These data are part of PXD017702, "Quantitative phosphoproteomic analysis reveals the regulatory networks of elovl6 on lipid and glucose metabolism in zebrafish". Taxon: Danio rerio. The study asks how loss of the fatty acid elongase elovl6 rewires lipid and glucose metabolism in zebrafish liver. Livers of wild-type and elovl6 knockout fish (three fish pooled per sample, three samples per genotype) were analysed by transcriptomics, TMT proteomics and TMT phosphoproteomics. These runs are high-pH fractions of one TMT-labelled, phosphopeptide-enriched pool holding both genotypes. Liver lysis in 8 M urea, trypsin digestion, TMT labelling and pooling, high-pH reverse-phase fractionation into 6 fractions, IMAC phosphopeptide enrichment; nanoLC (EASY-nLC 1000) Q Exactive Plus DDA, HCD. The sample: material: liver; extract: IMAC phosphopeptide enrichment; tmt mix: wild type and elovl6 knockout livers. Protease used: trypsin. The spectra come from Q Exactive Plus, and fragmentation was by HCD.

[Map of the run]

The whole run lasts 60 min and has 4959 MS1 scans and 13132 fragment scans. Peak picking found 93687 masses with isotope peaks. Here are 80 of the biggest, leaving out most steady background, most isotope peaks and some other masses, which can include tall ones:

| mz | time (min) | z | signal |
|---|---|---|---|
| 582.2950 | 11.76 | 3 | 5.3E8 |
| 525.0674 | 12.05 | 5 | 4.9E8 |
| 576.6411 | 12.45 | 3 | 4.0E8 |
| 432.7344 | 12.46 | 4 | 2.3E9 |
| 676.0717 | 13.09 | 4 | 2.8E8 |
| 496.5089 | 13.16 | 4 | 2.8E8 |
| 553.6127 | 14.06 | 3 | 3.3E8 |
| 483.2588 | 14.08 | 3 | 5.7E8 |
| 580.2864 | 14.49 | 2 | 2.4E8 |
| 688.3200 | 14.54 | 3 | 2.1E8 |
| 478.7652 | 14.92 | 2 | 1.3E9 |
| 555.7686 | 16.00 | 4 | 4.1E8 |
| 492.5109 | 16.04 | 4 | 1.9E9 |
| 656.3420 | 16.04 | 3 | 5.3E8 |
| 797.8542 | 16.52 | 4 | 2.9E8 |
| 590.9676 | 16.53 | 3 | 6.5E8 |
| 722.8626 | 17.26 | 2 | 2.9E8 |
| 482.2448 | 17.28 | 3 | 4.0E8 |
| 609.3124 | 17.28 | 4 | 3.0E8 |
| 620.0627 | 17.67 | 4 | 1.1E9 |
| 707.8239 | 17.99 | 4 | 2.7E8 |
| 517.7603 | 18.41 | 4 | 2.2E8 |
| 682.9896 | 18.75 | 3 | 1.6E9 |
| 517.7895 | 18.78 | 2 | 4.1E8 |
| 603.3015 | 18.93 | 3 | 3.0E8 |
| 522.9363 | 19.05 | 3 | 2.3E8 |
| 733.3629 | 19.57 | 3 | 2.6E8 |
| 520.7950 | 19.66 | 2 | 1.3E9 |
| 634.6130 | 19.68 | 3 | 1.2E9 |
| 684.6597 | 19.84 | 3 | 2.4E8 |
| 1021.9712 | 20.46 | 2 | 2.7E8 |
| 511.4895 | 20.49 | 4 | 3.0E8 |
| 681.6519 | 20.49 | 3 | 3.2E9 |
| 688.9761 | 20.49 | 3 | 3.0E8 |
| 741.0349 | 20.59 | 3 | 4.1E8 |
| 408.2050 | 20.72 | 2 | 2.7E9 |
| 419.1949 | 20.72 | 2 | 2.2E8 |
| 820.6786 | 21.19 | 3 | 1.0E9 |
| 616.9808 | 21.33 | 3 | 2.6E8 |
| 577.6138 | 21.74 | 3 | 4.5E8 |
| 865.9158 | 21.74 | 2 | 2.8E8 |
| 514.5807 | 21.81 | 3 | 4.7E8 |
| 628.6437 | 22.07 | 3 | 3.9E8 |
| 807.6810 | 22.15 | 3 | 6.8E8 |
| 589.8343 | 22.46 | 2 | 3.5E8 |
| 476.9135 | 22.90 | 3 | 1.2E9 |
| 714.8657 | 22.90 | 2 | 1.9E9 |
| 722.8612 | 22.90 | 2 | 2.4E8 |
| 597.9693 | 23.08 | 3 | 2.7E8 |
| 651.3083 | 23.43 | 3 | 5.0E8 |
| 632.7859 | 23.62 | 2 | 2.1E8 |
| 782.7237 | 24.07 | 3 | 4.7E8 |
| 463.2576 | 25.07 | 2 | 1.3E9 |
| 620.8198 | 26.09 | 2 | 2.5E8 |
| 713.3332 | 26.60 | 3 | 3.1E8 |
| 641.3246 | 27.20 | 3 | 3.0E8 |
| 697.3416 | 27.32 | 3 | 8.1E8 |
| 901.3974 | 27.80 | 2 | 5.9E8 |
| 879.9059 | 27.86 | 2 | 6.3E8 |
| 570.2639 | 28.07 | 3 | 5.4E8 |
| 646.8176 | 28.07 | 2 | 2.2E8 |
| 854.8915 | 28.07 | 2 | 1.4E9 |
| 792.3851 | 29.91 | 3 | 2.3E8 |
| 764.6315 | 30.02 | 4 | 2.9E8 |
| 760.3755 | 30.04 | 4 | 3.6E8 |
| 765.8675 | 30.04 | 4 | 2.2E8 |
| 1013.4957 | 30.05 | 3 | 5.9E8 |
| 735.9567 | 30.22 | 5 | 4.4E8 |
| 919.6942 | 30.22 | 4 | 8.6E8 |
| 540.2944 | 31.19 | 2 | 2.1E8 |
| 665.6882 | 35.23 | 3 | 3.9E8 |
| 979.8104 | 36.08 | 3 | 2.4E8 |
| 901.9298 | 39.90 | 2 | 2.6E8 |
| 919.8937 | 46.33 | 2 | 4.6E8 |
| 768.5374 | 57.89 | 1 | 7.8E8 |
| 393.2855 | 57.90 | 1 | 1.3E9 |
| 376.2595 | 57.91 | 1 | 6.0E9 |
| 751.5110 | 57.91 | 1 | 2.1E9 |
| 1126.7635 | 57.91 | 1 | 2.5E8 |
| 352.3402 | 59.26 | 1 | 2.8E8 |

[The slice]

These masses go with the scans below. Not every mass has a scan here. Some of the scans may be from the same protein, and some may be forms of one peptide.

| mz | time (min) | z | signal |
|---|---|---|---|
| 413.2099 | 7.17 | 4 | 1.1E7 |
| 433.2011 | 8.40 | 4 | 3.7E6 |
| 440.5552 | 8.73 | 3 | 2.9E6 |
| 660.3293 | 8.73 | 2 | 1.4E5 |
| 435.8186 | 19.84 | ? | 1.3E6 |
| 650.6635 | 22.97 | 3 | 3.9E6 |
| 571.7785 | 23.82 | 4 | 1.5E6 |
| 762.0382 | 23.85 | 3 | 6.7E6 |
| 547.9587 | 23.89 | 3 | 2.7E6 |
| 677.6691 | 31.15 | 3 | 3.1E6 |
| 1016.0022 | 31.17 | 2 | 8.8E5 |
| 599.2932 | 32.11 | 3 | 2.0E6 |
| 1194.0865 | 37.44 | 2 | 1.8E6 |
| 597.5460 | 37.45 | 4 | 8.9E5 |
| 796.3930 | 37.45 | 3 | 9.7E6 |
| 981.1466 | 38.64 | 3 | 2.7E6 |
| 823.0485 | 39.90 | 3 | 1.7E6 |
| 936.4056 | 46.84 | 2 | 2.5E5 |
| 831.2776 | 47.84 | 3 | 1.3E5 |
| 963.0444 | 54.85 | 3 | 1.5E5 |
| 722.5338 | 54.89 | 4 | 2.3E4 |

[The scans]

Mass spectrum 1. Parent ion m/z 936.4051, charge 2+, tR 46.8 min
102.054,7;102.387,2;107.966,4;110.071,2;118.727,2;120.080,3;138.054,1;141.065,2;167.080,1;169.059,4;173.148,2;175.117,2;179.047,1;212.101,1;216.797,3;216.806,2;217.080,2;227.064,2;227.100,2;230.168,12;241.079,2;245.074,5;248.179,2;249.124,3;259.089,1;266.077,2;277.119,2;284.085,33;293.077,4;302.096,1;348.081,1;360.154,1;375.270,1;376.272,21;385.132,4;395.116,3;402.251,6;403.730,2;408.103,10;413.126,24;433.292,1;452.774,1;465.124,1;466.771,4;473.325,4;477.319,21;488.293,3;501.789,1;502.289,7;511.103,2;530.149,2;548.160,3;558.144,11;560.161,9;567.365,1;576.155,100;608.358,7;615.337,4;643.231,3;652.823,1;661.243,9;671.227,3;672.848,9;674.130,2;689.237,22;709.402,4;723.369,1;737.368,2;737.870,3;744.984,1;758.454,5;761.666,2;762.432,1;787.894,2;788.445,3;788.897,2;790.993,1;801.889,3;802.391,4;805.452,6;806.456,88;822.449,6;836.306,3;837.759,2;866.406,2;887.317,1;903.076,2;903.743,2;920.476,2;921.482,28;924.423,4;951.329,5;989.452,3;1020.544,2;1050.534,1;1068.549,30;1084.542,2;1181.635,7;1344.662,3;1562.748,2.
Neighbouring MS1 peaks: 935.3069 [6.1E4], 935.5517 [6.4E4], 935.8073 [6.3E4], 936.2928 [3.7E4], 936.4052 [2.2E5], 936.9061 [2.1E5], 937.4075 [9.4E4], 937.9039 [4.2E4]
Marked peaks: none
Proposed sequence: unidentified

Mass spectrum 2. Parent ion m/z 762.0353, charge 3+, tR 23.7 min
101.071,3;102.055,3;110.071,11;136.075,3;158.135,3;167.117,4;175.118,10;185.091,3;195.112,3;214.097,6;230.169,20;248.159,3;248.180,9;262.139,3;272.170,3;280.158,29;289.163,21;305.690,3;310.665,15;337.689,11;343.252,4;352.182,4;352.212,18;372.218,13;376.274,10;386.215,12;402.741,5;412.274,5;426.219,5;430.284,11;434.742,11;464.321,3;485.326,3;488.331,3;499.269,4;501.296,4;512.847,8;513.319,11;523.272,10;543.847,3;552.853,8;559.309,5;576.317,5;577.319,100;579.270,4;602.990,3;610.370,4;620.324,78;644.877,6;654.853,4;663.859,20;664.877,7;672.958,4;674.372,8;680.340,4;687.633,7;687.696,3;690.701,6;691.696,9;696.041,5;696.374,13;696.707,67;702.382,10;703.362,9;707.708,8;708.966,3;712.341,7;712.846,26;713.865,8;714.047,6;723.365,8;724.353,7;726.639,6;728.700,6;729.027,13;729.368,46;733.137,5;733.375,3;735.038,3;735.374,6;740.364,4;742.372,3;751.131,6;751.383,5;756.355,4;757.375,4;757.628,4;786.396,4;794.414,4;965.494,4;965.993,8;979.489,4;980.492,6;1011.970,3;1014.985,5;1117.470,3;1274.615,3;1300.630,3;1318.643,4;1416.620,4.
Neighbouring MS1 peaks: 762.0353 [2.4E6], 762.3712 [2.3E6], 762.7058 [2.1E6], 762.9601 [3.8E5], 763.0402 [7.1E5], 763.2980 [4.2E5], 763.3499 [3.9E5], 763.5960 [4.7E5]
Marked peaks: y1 +R = 175.12, y2 +N = 289.16, y3 +H = 426.22, y4 +P = 523.27, y4²⁺ = 262.14, y5 +P = 620.32, y5²⁺ = 310.67, y9 = 1117.47, y12 +PTT = 1416.62, b1 +[TMT6plex]-L = 343.25, b2 +S = 430.28, b3 +M[Oxidation] = 577.32, b4 +P = 674.37, y6-H3PO4 = 703.36, y6-H3PO4²⁺ = 352.18, y12-H3PO4 = 1318.64, b2-H2O = 412.27, b3-CH4SO = 513.32, b3-H2O = 559.31, b4-CH4SO = 610.37, precursor-NH3³⁺ = 756.36, Imm-H = 110.07, tag ion = 230.17
Proposed sequence: [TMT6plex]-LSM[Oxidation]PPPPTTTNTT[Phospho]PPHNR (secure, 98%)
From: Ral GTPase-activating protein subunit beta (ralgapb, A0A8M9Q110)

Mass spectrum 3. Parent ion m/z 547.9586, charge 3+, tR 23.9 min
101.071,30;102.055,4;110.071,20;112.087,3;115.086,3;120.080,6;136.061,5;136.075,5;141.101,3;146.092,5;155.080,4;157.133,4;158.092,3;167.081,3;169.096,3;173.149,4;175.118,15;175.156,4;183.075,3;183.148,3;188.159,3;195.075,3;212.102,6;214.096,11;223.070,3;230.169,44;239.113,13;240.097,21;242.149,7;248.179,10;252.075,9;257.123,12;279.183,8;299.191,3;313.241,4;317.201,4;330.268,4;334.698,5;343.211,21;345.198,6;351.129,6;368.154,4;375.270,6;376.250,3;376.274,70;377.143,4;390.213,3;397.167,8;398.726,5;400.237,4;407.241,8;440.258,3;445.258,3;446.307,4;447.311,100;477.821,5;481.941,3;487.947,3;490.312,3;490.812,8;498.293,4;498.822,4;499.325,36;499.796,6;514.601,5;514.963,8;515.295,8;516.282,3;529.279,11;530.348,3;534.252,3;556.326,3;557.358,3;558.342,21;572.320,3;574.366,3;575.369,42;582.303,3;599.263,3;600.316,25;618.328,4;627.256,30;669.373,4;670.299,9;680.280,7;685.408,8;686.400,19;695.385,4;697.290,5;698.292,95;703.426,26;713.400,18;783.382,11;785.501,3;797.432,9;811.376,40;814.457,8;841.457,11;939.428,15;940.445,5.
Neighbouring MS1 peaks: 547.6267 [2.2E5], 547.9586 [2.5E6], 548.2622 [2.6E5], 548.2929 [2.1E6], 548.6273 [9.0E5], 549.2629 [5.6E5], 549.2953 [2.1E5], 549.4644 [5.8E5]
Marked peaks: y1 +K[TMT6plex] = 376.27, y2 +A = 447.31, y3 +Q = 575.37, y4 +Q = 703.43, b1 +[TMT6plex]-S[Phospho] = 397.17, b3 +TE = 627.26, b4 +A = 698.29, b5 +L = 811.38, b6 +Q = 939.43, y3-H2O = 557.36, y3-NH3 = 558.34, y4-NH3 = 686.40, y5-NH3 = 814.46, y7-NH3²⁺ = 499.80, b2-H3PO4 = 400.24, b3-H3PO4 = 529.28, b4-H3PO4 = 600.32, b4-H2O = 680.28, b5-H3PO4 = 713.40, b6-H3PO4 = 841.46, a3 = 599.26, a4 = 670.30, a5 = 783.38, precursor-H3PO4³⁺ = 515.30, int. LQ = 242.15, int. QQ = 257.12, Imm-Q = 101.07, Imm-E = 102.06, tag ion = 230.17
Proposed sequence: [TMT6plex]-S[Phospho]TEALQQQAK[TMT6plex] (uncertain, 55%); or [TMT6plex]-ST[Phospho]EALQQQAK[TMT6plex] (uncertain, 40%)
From: SAM and SH3 domain-containing protein 1a isoform X1 (sash1a, A0AC58I375)

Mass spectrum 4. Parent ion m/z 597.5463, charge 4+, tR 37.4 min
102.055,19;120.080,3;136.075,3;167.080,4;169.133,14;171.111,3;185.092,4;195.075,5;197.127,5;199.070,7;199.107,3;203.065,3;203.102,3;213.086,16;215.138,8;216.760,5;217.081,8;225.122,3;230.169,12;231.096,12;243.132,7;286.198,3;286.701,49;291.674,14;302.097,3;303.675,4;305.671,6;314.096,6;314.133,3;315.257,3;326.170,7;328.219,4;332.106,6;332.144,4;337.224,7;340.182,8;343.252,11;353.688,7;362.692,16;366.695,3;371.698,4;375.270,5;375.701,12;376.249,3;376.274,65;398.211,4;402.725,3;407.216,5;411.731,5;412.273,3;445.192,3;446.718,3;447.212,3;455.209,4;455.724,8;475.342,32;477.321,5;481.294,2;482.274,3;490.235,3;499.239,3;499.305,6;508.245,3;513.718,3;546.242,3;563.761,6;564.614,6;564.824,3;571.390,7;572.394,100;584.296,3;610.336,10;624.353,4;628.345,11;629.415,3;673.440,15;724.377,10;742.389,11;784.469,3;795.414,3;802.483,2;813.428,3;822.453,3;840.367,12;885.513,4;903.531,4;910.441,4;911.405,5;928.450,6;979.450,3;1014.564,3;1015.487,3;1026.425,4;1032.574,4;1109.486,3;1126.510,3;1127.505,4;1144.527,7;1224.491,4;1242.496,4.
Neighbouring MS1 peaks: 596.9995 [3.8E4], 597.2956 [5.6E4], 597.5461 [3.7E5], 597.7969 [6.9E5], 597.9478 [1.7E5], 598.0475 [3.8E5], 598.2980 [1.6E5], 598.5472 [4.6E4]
Marked peaks: y1 +K[TMT6plex] = 376.27, y2 +V = 475.34, y3 +P = 572.39, y3²⁺ = 286.70, y4 +T = 673.44, y4²⁺ = 337.22, y5 +E = 802.48, y6 +T = 903.53, y7 +E = 1032.57, y15²⁺ = 979.45, b1 +[TMT6plex]-L = 343.25, b5 = 840.37, b6 +A = 911.41, b7 +D = 1026.43, b9 +SE = 1242.50, y4-H2O²⁺ = 328.22, y5-H2O = 784.47, y6-H2O = 885.51, y7-H2O = 1014.56, b2-H2O = 412.27, b3-H3PO4 = 499.31, b4-H3PO4 = 628.35, b5-H3PO4 = 742.39, b6-H3PO4 = 813.43, b7-H3PO4 = 928.45, b8-H3PO4 = 1015.49, b9-H3PO4 = 1144.53, b9-H2O = 1224.49, a1 = 315.26, int. PV-CO = 169.13, int. TP-CO = 171.11, int. PV = 197.13, int. SE-H2O = 199.07, int. TP = 199.11, int. DS = 203.07, int. ET-CO = 203.10, int. ET-H2O = 213.09, int. EI-CO = 215.14, int. SE = 217.08, int. EI-H2O = 225.12, int. ET = 231.10, int. EI = 243.13, int. DSE-H2O = 314.10, int. TET-H2O = 314.13, int. DSE = 332.11, int. TET = 332.14, int. DSEI = 445.19, Imm-E = 102.06, tag ion = 230.17
Proposed sequence: [TMT6plex]-LSS[Phospho]ENADSEIETETPVK[TMT6plex] (uncertain, 50%); or [TMT6plex]-LS[Phospho]SENADSEIETETPVK[TMT6plex] (uncertain, 50%)
From: Vitellogenin 2 (vtg2, Q1MTC4)

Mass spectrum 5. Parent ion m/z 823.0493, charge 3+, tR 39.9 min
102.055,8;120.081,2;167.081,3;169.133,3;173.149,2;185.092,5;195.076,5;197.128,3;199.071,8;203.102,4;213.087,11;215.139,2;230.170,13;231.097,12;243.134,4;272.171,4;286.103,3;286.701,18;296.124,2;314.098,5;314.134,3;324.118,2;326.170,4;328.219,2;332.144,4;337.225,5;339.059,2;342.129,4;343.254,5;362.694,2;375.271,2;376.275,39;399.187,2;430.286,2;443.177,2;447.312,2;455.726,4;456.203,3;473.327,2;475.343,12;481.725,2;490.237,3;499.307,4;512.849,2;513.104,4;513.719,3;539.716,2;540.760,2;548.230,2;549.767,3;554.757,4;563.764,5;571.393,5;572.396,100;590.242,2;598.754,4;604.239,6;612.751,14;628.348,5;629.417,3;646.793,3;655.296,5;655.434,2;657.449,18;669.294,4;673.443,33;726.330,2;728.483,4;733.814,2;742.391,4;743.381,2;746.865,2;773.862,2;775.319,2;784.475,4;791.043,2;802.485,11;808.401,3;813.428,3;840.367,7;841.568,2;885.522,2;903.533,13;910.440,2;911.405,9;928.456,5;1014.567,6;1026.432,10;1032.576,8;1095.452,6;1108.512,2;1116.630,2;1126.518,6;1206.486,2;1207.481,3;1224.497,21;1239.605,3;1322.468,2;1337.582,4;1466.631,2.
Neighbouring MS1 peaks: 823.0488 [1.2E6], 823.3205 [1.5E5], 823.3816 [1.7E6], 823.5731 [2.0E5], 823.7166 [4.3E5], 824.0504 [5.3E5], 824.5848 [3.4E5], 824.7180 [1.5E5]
Marked peaks: y1 +K[TMT6plex] = 376.28, y2 +V = 475.34, y3 +P = 572.40, y3²⁺ = 286.70, y4 +T = 673.44, y4²⁺ = 337.23, y5 +E = 802.49, y6 +T = 903.53, y7 +E = 1032.58, b1 +[TMT6plex]-L = 343.25, b2 +S = 430.29, b4 +S[Phospho]E = 726.33, b5 +N = 840.37, b6 +A = 911.41, b7 +D = 1026.43, b9 +S[Phospho]E = 1322.47, y4-H2O = 655.43, y4-H2O²⁺ = 328.22, y5-H2O = 784.48, y6-H2O = 885.52, y7-H2O = 1014.57, b3-H3PO4 = 499.31, b4-H3PO4 = 628.35, b5-H3PO4 = 742.39, b6-H3PO4 = 813.43, b7-H3PO4 = 928.46, b8-H3PO4 = 1095.45, b9-H3PO4 = 1224.50, b10-H3PO4 = 1337.58, b11-H3PO4 = 1466.63, int. PV-CO = 169.13, int. PV = 197.13, int. ET-CO = 203.10, int. ET-H2O = 213.09, int. EI-CO = 215.14, int. ET = 231.10, int. EI = 243.13, int. TET-H2O = 314.13, int. TET = 332.14, Imm-E = 102.06, tag ion = 230.17
Proposed sequence: [TMT6plex]-LSS[Phospho]ENADS[Phospho]EIETETPVK[TMT6plex] (probable, 95%)
From: Vitellogenin 2 (vtg2, Q1MTC4)

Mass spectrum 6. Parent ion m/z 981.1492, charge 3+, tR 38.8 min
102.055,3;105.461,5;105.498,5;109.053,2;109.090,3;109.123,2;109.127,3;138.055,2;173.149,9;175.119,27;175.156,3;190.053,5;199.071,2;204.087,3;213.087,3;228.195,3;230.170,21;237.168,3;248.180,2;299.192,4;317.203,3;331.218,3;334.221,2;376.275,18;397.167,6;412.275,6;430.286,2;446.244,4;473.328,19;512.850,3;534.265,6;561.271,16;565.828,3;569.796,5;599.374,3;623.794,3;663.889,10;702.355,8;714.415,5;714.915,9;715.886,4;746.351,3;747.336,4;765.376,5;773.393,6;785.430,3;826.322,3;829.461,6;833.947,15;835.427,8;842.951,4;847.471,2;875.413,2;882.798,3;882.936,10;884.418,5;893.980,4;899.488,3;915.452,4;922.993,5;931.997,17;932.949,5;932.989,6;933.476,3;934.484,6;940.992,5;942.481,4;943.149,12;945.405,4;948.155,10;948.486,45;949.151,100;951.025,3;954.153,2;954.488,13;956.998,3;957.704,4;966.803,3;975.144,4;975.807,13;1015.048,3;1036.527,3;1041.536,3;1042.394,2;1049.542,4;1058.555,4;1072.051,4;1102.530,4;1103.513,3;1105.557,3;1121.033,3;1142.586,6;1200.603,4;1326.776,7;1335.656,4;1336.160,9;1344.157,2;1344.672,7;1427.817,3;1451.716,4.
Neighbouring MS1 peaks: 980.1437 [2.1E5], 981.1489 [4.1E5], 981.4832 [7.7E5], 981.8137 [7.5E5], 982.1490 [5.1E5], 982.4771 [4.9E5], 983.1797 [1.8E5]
Marked peaks: y1 +R = 175.12, y4 +PFD = 534.27, y6 +PA = 702.36, y7 +A = 773.39, y8²⁺ +K[TMT6plex] = 565.83, y10 +PV = 1326.78, y10²⁺ = 663.89, y11 +T = 1427.82, y11²⁺ = 714.42, y13²⁺ +TE = 829.46, y14²⁺ +E = 893.98, y16²⁺ +EI = 1015.05, b1 +[TMT6plex]-S = 317.20, b2 +E = 446.24, b5 +NAD = 746.35, b7 +S[Phospho]E = 1042.39, y17-H3PO4²⁺ = 1049.54, y19-H3PO4²⁺ = 1142.59, precursor-H3PO4³⁺ = 948.49, precursor-H2O³⁺ = 975.14, Imm-E = 102.06, tag ion = 230.17, y11²⁺+i = 714.92
Proposed sequence: [TMT6plex]-SENADS[Phospho]EIETETPVK[TMT6plex]APAPFDR (secure, 98%)
From: Vitellogenin 2 (vtg2, Q1MTC4)

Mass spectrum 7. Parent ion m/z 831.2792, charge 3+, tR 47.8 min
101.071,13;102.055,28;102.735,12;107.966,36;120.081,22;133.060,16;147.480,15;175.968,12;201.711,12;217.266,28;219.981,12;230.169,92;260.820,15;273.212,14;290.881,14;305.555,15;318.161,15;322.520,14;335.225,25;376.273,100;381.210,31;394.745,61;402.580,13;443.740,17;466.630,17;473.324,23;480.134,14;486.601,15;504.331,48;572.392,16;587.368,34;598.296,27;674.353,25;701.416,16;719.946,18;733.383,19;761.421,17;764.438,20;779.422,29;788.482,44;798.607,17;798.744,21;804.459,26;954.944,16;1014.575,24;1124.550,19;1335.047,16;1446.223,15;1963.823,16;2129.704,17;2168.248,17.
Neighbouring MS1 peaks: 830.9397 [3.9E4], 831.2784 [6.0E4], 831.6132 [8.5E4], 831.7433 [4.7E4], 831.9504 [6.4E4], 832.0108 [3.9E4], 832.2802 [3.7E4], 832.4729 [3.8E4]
Marked peaks: none
Proposed sequence: none found

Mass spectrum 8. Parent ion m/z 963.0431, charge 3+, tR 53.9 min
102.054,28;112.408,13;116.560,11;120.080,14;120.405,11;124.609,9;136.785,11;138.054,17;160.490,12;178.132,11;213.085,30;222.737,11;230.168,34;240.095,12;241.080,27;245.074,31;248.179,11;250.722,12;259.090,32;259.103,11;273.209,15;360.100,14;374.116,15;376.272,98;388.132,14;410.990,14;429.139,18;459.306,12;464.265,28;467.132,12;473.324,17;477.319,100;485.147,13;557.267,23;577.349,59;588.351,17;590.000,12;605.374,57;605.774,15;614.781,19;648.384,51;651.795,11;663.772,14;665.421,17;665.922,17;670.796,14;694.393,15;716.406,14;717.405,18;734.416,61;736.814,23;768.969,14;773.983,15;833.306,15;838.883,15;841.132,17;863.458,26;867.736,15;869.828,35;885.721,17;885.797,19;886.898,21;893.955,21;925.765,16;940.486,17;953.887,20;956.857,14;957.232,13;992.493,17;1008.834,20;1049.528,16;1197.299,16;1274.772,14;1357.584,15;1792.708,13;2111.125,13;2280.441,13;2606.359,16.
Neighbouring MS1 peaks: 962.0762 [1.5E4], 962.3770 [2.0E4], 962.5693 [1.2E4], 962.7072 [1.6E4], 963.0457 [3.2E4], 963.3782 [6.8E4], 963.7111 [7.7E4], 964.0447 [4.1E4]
Marked peaks: y1 +K[TMT6plex] = 376.27, y2 +T = 477.32, y3 +Q = 605.37, y4 +E = 734.42, y5 +E = 863.46, y6 +E = 992.49, b2 +[TMT6plex]-AY = 464.27, b3 +L = 577.35, b4 +A = 648.38, y2-H2O = 459.31, y3-NH3 = 588.35, y4-H2O = 716.41, b5-H3PO4 = 717.41, a1 = 273.21, int. DED = 360.10, int. EED = 374.12, int. EEE = 388.13, Imm-E = 102.05, tag ion = 230.17
Proposed sequence: [TMT6plex]-AYLAS[Phospho]S[Phospho]S[Phospho]EEDEDEEEEQTK[TMT6plex] (probable, 90%)
From: ESF1 homolog (esf1, B8JKQ1)

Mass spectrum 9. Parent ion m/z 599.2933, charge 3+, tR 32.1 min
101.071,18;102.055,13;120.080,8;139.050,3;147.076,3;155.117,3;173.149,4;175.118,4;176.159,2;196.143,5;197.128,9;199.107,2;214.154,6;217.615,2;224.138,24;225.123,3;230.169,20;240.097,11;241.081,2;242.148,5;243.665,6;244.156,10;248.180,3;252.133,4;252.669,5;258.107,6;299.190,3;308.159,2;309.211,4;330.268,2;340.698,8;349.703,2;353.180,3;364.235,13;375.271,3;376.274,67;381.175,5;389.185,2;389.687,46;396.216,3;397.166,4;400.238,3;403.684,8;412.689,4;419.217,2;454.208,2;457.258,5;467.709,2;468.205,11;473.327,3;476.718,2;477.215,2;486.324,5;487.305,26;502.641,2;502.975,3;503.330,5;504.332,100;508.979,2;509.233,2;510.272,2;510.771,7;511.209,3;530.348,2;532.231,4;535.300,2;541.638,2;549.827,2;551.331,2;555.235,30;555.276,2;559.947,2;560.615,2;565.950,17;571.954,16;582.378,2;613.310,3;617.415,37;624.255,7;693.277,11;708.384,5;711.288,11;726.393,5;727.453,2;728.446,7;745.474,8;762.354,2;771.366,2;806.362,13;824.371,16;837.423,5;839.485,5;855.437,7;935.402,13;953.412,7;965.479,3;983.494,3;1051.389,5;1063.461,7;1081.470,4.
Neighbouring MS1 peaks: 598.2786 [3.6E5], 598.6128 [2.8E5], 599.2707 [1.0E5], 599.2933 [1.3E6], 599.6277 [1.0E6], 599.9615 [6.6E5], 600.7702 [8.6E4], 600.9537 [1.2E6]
Marked peaks: y1 +K[TMT6plex] = 376.27, y2 +Q = 504.33, y2²⁺ = 252.67, y3 +I = 617.42, y3²⁺ = 309.21, y4 +Q = 745.47, b1 +[TMT6plex]-S[Phospho] = 397.17, b3 +TG = 555.24, b7 = 1051.39, y2-H2O = 486.32, y2-NH3 = 487.31, y2-NH3²⁺ = 244.16, y4-NH3 = 728.45, b2-H3PO4 = 400.24, b3-H3PO4 = 457.26, b4-H3PO4 = 624.26, b5-H3PO4 = 711.29, b6-H3PO4 = 824.37, b7-H3PO4 = 953.41, b8-H3PO4 = 1081.47, int. QI-CO = 214.15, int. EQ-H2O = 240.10, int. QI = 242.15, int. EQ = 258.11, Imm-Q = 101.07, Imm-E = 102.06, tag ion = 230.17
Proposed sequence: [TMT6plex]-S[Phospho]TGS[Phospho]SLEQIQK[TMT6plex] (favoured, 65%); or [TMT6plex]-S[Phospho]TGSS[Phospho]LEQIQK[TMT6plex] (outside chance, 30%)
From: Vitellogenin 2 (vtg2, Q1MTC4)

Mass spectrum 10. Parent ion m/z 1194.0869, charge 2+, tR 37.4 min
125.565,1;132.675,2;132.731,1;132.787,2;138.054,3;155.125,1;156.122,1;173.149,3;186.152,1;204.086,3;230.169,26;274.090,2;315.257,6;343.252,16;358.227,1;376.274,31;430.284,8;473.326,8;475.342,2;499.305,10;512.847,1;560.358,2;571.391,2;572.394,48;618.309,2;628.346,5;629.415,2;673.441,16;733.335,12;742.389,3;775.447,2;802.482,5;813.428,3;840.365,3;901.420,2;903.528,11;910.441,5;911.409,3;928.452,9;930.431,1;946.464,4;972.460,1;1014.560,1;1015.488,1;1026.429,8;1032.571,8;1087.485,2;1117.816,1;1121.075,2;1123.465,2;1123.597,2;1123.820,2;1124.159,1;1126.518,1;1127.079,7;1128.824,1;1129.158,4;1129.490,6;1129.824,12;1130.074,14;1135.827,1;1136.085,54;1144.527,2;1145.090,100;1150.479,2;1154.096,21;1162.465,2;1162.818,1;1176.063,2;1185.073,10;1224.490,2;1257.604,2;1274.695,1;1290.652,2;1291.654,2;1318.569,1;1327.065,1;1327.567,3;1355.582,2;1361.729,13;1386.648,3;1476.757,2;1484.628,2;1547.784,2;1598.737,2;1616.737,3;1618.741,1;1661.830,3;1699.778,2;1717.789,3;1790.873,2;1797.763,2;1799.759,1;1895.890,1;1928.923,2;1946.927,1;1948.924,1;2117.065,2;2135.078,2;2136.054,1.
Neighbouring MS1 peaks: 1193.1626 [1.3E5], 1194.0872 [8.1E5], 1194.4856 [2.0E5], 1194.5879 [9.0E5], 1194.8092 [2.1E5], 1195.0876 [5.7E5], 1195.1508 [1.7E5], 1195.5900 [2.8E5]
Against scan 5, this peptide measures about 79.97 Da lighter. Shared peaks include scan 5's b7, y1, y2, y3, y4, y5, y6 and y7.
Marked peaks: y1 +K[TMT6plex] = 376.27, y2 +V = 475.34, y3 +P = 572.39, y4 +T = 673.44, y5 +E = 802.48, y6 +T = 903.53, y7 +E = 1032.57, y9 +EI = 1274.70, y10 +S = 1361.73, y11 +D = 1476.76, y12 +A = 1547.78, y13 +N = 1661.83, y14 +E = 1790.87, b1 +[TMT6plex]-L = 343.25, b2 +S = 430.28, b5 +S[Phospho]EN = 840.37, b6 +A = 911.41, b7 +D = 1026.43, b10 +SEI = 1355.58, b11 +E = 1484.63, y7-H2O = 1014.56, y16-H3PO4 = 1946.93, b3-H3PO4 = 499.31, b4-H3PO4 = 628.35, b5-H3PO4 = 742.39, b6-H3PO4 = 813.43, b7-H3PO4 = 928.45, b8-H3PO4 = 1015.49, b9-H3PO4 = 1144.53, b9-H2O = 1224.49, b10-H3PO4 = 1257.60, b11-H3PO4 = 1386.65, b13-H3PO4 = 1616.74, b14-H3PO4 = 1717.79, b14-H2O = 1797.76, a1 = 315.26, precursor-H3PO4²⁺ = 1145.09, precursor-H2O²⁺ = 1185.07, tag ion = 230.17
Proposed sequence: [TMT6plex]-LSS[Phospho]ENADSEIETETPVK[TMT6plex] (secure, 99%)
From: Vitellogenin 2 (vtg2, Q1MTC4)

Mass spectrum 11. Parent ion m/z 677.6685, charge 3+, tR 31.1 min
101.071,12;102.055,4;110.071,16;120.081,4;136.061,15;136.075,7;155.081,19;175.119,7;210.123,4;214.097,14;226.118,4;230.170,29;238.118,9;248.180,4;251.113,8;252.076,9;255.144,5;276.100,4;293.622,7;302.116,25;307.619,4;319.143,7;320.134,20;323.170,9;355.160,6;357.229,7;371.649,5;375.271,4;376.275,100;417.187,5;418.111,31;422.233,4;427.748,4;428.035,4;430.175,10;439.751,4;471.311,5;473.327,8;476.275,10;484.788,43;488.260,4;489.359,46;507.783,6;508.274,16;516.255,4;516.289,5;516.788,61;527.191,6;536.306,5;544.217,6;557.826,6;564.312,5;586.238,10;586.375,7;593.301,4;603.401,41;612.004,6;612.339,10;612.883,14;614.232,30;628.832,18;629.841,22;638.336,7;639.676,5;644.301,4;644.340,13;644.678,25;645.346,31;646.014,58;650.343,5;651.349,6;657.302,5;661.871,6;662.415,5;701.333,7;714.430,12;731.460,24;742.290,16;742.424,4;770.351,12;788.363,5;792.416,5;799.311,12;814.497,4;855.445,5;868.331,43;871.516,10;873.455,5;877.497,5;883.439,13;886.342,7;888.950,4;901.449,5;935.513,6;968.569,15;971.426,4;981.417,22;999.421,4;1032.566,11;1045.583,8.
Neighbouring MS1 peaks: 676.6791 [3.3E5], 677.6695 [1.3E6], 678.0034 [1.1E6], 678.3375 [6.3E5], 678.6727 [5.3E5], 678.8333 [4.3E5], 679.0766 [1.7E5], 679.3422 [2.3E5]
Marked peaks: y1 +K[TMT6plex] = 376.28, y2 +L = 489.36, y3 +N = 603.40, y4 +Q = 731.46, y5²⁺ +M[Oxidation] = 439.75, y6 +G = 935.51, y7 +P = 1032.57, y7²⁺ = 516.79, b2 +[Acetyl]-AH = 251.11, b3 +S[Phospho] = 418.11, b5 +PV = 614.23, b5²⁺ = 307.62, b6 +Q = 742.29, b6²⁺ = 371.65, b7 +G = 799.31, b8 +S = 886.34, b9 +L = 999.42, y3-NH3 = 586.38, y4-NH3 = 714.43, y5-CH4SO = 814.50, y6-CH4SO = 871.52, y7-CH4SO = 968.57, y7-CH4SO²⁺ = 484.79, y7-NH3²⁺ = 508.27, b3-H3PO4 = 320.13, b4-H3PO4 = 417.19, b5-H3PO4 = 516.26, b7-H3PO4 = 701.33, b8-H3PO4 = 788.36, b8-H2O = 868.33, b9-H3PO4 = 901.45, b9-H2O = 981.42, a5 = 586.24, a9 = 971.43, int. PG = 155.08, int. M[Oxidation]Q = 276.10, int. PGM[Oxidation] = 302.12, int. PGM[Oxidation]Q = 430.18, int. PGM[Oxidation]QN = 544.22, int. PGM[Oxidation]QNL = 657.30, Imm-Q = 101.07, Imm-H = 110.07, tag ion = 230.17
Proposed sequence: [Acetyl]-AHS[Phospho]PVQGSLPGM[Oxidation]QNLK[TMT6plex] (secure, 99%)
From: Serine/threonine-protein kinase 24 (stk24b, A0A0R4IN78)

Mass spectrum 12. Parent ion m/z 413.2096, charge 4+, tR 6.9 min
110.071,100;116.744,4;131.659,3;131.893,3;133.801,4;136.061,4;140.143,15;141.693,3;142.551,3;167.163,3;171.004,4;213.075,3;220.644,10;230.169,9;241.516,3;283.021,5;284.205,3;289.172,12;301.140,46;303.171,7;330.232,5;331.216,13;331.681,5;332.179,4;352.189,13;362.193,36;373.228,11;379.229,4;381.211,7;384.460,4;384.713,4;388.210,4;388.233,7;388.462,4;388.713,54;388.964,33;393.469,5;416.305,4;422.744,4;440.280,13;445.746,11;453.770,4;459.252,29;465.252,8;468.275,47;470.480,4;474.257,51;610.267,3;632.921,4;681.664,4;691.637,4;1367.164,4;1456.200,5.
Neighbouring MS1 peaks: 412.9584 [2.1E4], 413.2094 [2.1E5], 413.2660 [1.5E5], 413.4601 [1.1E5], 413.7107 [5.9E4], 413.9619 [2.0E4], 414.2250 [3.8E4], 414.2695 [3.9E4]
Marked peaks: b1 +[TMT6plex]-T = 331.22, b2 +H = 468.28, b3²⁺ +H = 303.17, b4²⁺ +G = 331.68, y5-H3PO4²⁺ = 388.23, y6-H3PO4²⁺ = 445.75, y7-H3PO4²⁺ = 474.26, a2 = 440.28, precursor-H3PO4⁴⁺ = 388.71, Imm-H = 110.07, tag ion = 230.17, precursor-H3PO4⁴⁺+i = 388.96
Proposed sequence: [TMT6plex]-THHGDS[Phospho]K[TMT6plex]SSR (outside chance, 15%); or [TMT6plex]-THHGDSK[TMT6plex]S[Phospho]SR (outside chance, 15%); or [TMT6plex]-THHGDSK[TMT6plex]SS[Phospho]R (outside chance, 10%)
From: Vitellogenin 2 (vtg2, Q1MTC4), if the peptide is right

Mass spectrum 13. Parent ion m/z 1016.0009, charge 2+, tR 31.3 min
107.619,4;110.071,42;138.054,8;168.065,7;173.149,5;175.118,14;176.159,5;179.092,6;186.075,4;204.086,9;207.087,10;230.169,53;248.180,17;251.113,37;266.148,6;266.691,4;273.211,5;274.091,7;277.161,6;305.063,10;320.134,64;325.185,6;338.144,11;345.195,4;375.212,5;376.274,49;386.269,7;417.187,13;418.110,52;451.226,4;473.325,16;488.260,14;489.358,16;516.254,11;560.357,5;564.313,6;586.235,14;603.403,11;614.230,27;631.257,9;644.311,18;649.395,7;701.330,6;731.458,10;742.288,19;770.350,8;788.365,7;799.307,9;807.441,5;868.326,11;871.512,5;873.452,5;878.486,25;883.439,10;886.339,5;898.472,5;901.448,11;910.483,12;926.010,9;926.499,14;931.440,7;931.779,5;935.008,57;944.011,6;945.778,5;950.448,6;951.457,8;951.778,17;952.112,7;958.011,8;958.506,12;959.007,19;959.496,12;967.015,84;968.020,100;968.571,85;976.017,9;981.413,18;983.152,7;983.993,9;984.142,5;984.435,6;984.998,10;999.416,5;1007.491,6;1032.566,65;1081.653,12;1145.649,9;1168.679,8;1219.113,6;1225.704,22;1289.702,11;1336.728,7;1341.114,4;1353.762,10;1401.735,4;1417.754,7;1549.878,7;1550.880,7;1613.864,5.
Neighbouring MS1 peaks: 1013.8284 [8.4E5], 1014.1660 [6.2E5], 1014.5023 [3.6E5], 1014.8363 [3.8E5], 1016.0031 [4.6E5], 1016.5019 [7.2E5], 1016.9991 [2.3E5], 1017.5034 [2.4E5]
Same neutral mass as scan 11, in a different charge state and at about the same time. The peaks in common include scan 11's b7, b8, b9, y1, y2, y3, y4 and y7.
Marked peaks: y1 +K[TMT6plex] = 376.27, y2 +L = 489.36, y3 +N = 603.40, y4 +Q = 731.46, y5 +M[Oxidation] = 878.49, y7 +PG = 1032.57, y8 +L = 1145.65, y10 +GS = 1289.70, y11 +Q = 1417.75, y13²⁺ +PV = 807.44, b2 +[Acetyl]-AH = 251.11, b3 +S[Phospho] = 418.11, b5 +PV = 614.23, b6 +Q = 742.29, b7 +G = 799.31, b8 +S = 886.34, b9 +L = 999.42, y6-CH4SO = 871.51, y7-CH4SO = 968.57, y8-CH4SO = 1081.65, y9-CH4SO = 1168.68, y10-CH4SO = 1225.70, y11-CH4SO = 1353.76, y13-CH4SO = 1549.88, y15-H3PO4²⁺ = 910.48, b3-H3PO4 = 320.13, b4-H3PO4 = 417.19, b5-H3PO4 = 516.25, b6-H3PO4 = 644.31, b7-H3PO4 = 701.33, b8-H3PO4 = 788.37, b8-H2O = 868.33, b9-H3PO4 = 901.45, b9-H2O = 981.41, b9-H3PO4²⁺ = 451.23, a5 = 586.24, precursor-H3PO4²⁺ = 967.02, precursor-CH4SO²⁺ = 983.99, int. HS[Phospho] = 305.06, int. PVQ = 325.19, Imm-H = 110.07, tag ion = 230.17, y13-CH4SO+i = 1550.88
Proposed sequence: [Acetyl]-AHS[Phospho]PVQGSLPGM[Oxidation]QNLK[TMT6plex] (secure, 99%)
From: Serine/threonine-protein kinase 24 (stk24b, A0A0R4IN78)

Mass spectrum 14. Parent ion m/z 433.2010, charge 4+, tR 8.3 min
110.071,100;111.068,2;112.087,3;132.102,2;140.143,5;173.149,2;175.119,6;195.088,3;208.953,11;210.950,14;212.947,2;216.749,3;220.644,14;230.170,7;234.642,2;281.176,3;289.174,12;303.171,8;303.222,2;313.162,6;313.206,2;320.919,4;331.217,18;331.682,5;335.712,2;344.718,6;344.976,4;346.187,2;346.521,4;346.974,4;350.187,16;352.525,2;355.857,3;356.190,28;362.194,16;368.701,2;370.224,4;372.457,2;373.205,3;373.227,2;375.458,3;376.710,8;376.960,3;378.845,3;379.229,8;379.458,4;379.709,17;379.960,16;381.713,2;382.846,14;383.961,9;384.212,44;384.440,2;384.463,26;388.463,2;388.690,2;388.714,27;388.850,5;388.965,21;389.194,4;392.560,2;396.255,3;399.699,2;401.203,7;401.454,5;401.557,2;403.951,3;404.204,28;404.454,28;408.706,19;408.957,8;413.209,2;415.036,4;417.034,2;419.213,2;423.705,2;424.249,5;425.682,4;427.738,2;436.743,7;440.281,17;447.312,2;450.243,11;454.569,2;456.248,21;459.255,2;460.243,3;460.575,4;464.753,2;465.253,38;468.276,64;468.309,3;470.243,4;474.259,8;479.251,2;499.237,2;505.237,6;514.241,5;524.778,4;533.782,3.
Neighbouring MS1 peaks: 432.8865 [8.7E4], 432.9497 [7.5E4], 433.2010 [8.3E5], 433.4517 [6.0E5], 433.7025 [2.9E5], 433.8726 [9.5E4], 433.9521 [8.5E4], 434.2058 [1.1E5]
Marked peaks: y1 +R = 175.12, b1 +[TMT6plex]-T = 331.22, b2 +H = 468.28, b2²⁺ = 234.64, b3²⁺ +H = 303.17, b4²⁺ +G = 331.68, b5²⁺ +D = 389.19, y4-H3PO4²⁺ = 344.72, y7-H3PO4²⁺ = 514.24, b6-H3PO4²⁺ = 423.71, a1 = 303.22, a2 = 440.28, precursor-H3PO4⁴⁺ = 408.71, Imm-H = 110.07, Imm-R-NH3 = 112.09, tag ion = 230.17, precursor-H3PO4⁴⁺+i = 408.96
Proposed sequence: [TMT6plex]-THHGDS[Phospho]K[TMT6plex]S[Phospho]SR (outside chance, 30%); or [TMT6plex]-THHGDS[Phospho]K[TMT6plex]SS[Phospho]R (outside chance, 25%)
From: Vitellogenin 2 (vtg2, Q1MTC4), if the peptide is right

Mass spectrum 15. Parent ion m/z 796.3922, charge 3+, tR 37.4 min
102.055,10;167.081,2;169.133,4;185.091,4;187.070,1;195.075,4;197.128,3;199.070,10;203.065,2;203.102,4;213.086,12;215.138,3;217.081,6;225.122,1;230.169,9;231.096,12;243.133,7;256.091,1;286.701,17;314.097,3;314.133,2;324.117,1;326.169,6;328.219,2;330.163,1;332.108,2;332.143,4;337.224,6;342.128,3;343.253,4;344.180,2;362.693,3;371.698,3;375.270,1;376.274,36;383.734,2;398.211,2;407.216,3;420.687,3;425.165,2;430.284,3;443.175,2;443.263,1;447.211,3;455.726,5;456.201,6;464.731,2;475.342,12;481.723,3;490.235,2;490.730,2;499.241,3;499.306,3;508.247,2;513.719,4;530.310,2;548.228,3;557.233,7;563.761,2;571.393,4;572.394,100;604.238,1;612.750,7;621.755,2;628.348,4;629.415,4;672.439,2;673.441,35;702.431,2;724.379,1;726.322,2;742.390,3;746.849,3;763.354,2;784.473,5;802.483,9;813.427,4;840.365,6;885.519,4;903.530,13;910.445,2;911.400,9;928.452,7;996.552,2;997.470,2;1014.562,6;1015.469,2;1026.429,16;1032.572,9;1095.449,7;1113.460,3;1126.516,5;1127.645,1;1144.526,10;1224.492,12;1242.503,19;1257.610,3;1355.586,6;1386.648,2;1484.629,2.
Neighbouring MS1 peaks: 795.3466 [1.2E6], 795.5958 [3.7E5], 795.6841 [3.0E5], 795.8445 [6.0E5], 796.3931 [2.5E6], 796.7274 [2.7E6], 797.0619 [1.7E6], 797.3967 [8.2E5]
The same neutral mass as scan 10, in a different charge state and at about the same time. The peaks in common include that scan's b11, y1, y2, y3, y4, y5, y6 and y7.
Marked peaks: y1 +K[TMT6plex] = 376.27, y2 +V = 475.34, y3 +P = 572.39, y3²⁺ = 286.70, y4 +T = 673.44, y4²⁺ = 337.22, y5 +E = 802.48, y6 +T = 903.53, y7 +E = 1032.57, b1 +[TMT6plex]-L = 343.25, b2 +S = 430.28, b4 +S[Phospho]E = 726.32, b5 +N = 840.37, b6 +A = 911.40, b7 +D = 1026.43, b8 +S = 1113.46, b9 +E = 1242.50, b10 +I = 1355.59, b11 +E = 1484.63, y4-H2O²⁺ = 328.22, y5-H2O = 784.47, y6-H2O = 885.52, y6-H2O²⁺ = 443.26, y7-H2O = 1014.56, y8-H2O = 1127.65, b3-H3PO4 = 499.31, b4-H3PO4 = 628.35, b5-H3PO4 = 742.39, b6-H3PO4 = 813.43, b7-H3PO4 = 928.45, b8-H2O = 1095.45, b9-H3PO4 = 1144.53, b9-H2O = 1224.49, b10-H3PO4 = 1257.61, b11-H3PO4 = 1386.65, int. PV-CO = 169.13, int. AD = 187.07, int. PV = 197.13, int. SE-H2O = 199.07, int. DS = 203.07, int. ET-CO = 203.10, int. ET-H2O = 213.09, int. EI-CO = 215.14, int. SE = 217.08, int. EI-H2O = 225.12, int. ET = 231.10, int. EI = 243.13, int. DSE-H2O = 314.10, int. TET-H2O = 314.13, int. IET-H2O = 326.17, int. SEI = 330.16, int. DSE = 332.11, int. TET = 332.14, int. IET = 344.18, Imm-E = 102.06, tag ion = 230.17
Proposed sequence: [TMT6plex]-LSS[Phospho]ENADSEIETETPVK[TMT6plex] (probable, 95%)
From: Vitellogenin 2 (vtg2, Q1MTC4)

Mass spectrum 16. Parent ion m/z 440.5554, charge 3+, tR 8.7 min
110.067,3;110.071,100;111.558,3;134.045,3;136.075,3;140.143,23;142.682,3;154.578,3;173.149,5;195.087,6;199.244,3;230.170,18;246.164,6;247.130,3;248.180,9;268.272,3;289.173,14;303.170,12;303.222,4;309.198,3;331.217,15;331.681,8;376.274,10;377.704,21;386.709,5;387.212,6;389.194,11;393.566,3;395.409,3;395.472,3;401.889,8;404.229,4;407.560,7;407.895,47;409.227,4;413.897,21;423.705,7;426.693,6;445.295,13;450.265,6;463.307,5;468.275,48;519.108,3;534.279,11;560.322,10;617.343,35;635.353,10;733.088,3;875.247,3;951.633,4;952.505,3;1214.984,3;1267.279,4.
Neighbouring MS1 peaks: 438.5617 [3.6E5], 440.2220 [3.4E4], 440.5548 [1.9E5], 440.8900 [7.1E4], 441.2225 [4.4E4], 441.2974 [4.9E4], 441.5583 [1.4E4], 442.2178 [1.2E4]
Marked peaks: y1 +K[TMT6plex] = 376.27, y5²⁺ = 426.69, b1 +[TMT6plex]-T = 331.22, b2 +H = 468.28, b3²⁺ +H = 303.17, b4²⁺ +G = 331.68, b5²⁺ +D = 389.19, y2-H3PO4 = 445.30, y3-H3PO4 = 560.32, y4-H3PO4 = 617.34, y5-H3PO4²⁺ = 377.70, b2-H2O = 450.27, b6-H3PO4²⁺ = 423.71, a1 = 303.22, precursor-H3PO4³⁺ = 407.90, int. HG = 195.09, Imm-H = 110.07, tag ion = 230.17
Proposed sequence: [TMT6plex]-THHGDS[Phospho]K[TMT6plex] (secure, 99%)
From: Vitellogenin 2 (vtg2, Q1MTC4)

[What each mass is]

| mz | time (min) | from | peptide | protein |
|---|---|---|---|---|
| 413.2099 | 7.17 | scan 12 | [TMT6plex]-THHGDS[Phospho]K[TMT6plex]SSR (only a guess) | vtg2, if the peptide is right |
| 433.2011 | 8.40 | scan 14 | [TMT6plex]-THHGDS[Phospho]K[TMT6plex]S[Phospho]SR (only a guess) | vtg2, if the peptide is right |
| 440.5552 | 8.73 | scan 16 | [TMT6plex]-THHGDS[Phospho]K[TMT6plex] | vtg2 |
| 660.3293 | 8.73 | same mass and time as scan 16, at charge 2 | [TMT6plex]-THHGDS[Phospho]K[TMT6plex] | vtg2 |
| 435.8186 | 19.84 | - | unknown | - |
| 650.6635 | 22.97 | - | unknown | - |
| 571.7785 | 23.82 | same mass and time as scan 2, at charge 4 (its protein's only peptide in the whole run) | [TMT6plex]-LSM[Oxidation]PPPPTTTNTT[Phospho]PPHNR | ralgapb (rests on one peptide) |
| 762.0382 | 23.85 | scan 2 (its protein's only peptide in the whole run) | [TMT6plex]-LSM[Oxidation]PPPPTTTNTT[Phospho]PPHNR | ralgapb (rests on one peptide) |
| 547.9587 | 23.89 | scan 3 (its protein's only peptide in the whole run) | [TMT6plex]-S[Phospho]TEALQQQAK[TMT6plex] (site uncertain) | sash1a (rests on one peptide) |
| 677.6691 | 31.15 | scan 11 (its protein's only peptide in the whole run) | [Acetyl]-AHS[Phospho]PVQGSLPGM[Oxidation]QNLK[TMT6plex] | stk24b (rests on one peptide) |
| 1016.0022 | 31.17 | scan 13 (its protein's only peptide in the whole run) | [Acetyl]-AHS[Phospho]PVQGSLPGM[Oxidation]QNLK[TMT6plex] | stk24b (rests on one peptide) |
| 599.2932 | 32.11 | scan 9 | [TMT6plex]-S[Phospho]TGS[Phospho]SLEQIQK[TMT6plex] (site uncertain) | vtg2 |
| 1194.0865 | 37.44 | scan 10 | [TMT6plex]-LSS[Phospho]ENADSEIETETPVK[TMT6plex] | vtg2 |
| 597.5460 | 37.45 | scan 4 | [TMT6plex]-LSS[Phospho]ENADSEIETETPVK[TMT6plex] (site uncertain) | vtg2 |
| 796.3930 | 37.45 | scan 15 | [TMT6plex]-LSS[Phospho]ENADSEIETETPVK[TMT6plex] | vtg2 |
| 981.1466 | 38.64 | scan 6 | [TMT6plex]-SENADS[Phospho]EIETETPVK[TMT6plex]APAPFDR | vtg2 |
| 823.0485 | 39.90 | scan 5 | [TMT6plex]-LSS[Phospho]ENADS[Phospho]EIETETPVK[TMT6plex] | vtg2 |
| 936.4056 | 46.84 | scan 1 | unknown | - |
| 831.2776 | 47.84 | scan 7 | unknown | - |
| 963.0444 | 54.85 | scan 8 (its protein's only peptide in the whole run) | [TMT6plex]-AYLAS[Phospho]S[Phospho]S[Phospho]EEDEDEEEEQTK[TMT6plex] | esf1 (rests on one peptide) |
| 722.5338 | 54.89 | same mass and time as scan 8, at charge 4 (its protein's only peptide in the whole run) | [TMT6plex]-AYLAS[Phospho]S[Phospho]S[Phospho]EEDEDEEEEQTK[TMT6plex] | esf1 (rests on one peptide) |

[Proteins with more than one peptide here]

- Scans 4, 5, 6, 9, 10, 15 and 16: 4 peptides of Vitellogenin 2 (vtg2, Q1MTC4). These scans cover residues 947-970, 1136-1142 and 1146-1156 of its 1631 residues. Scans 12 and 14 may belong here too.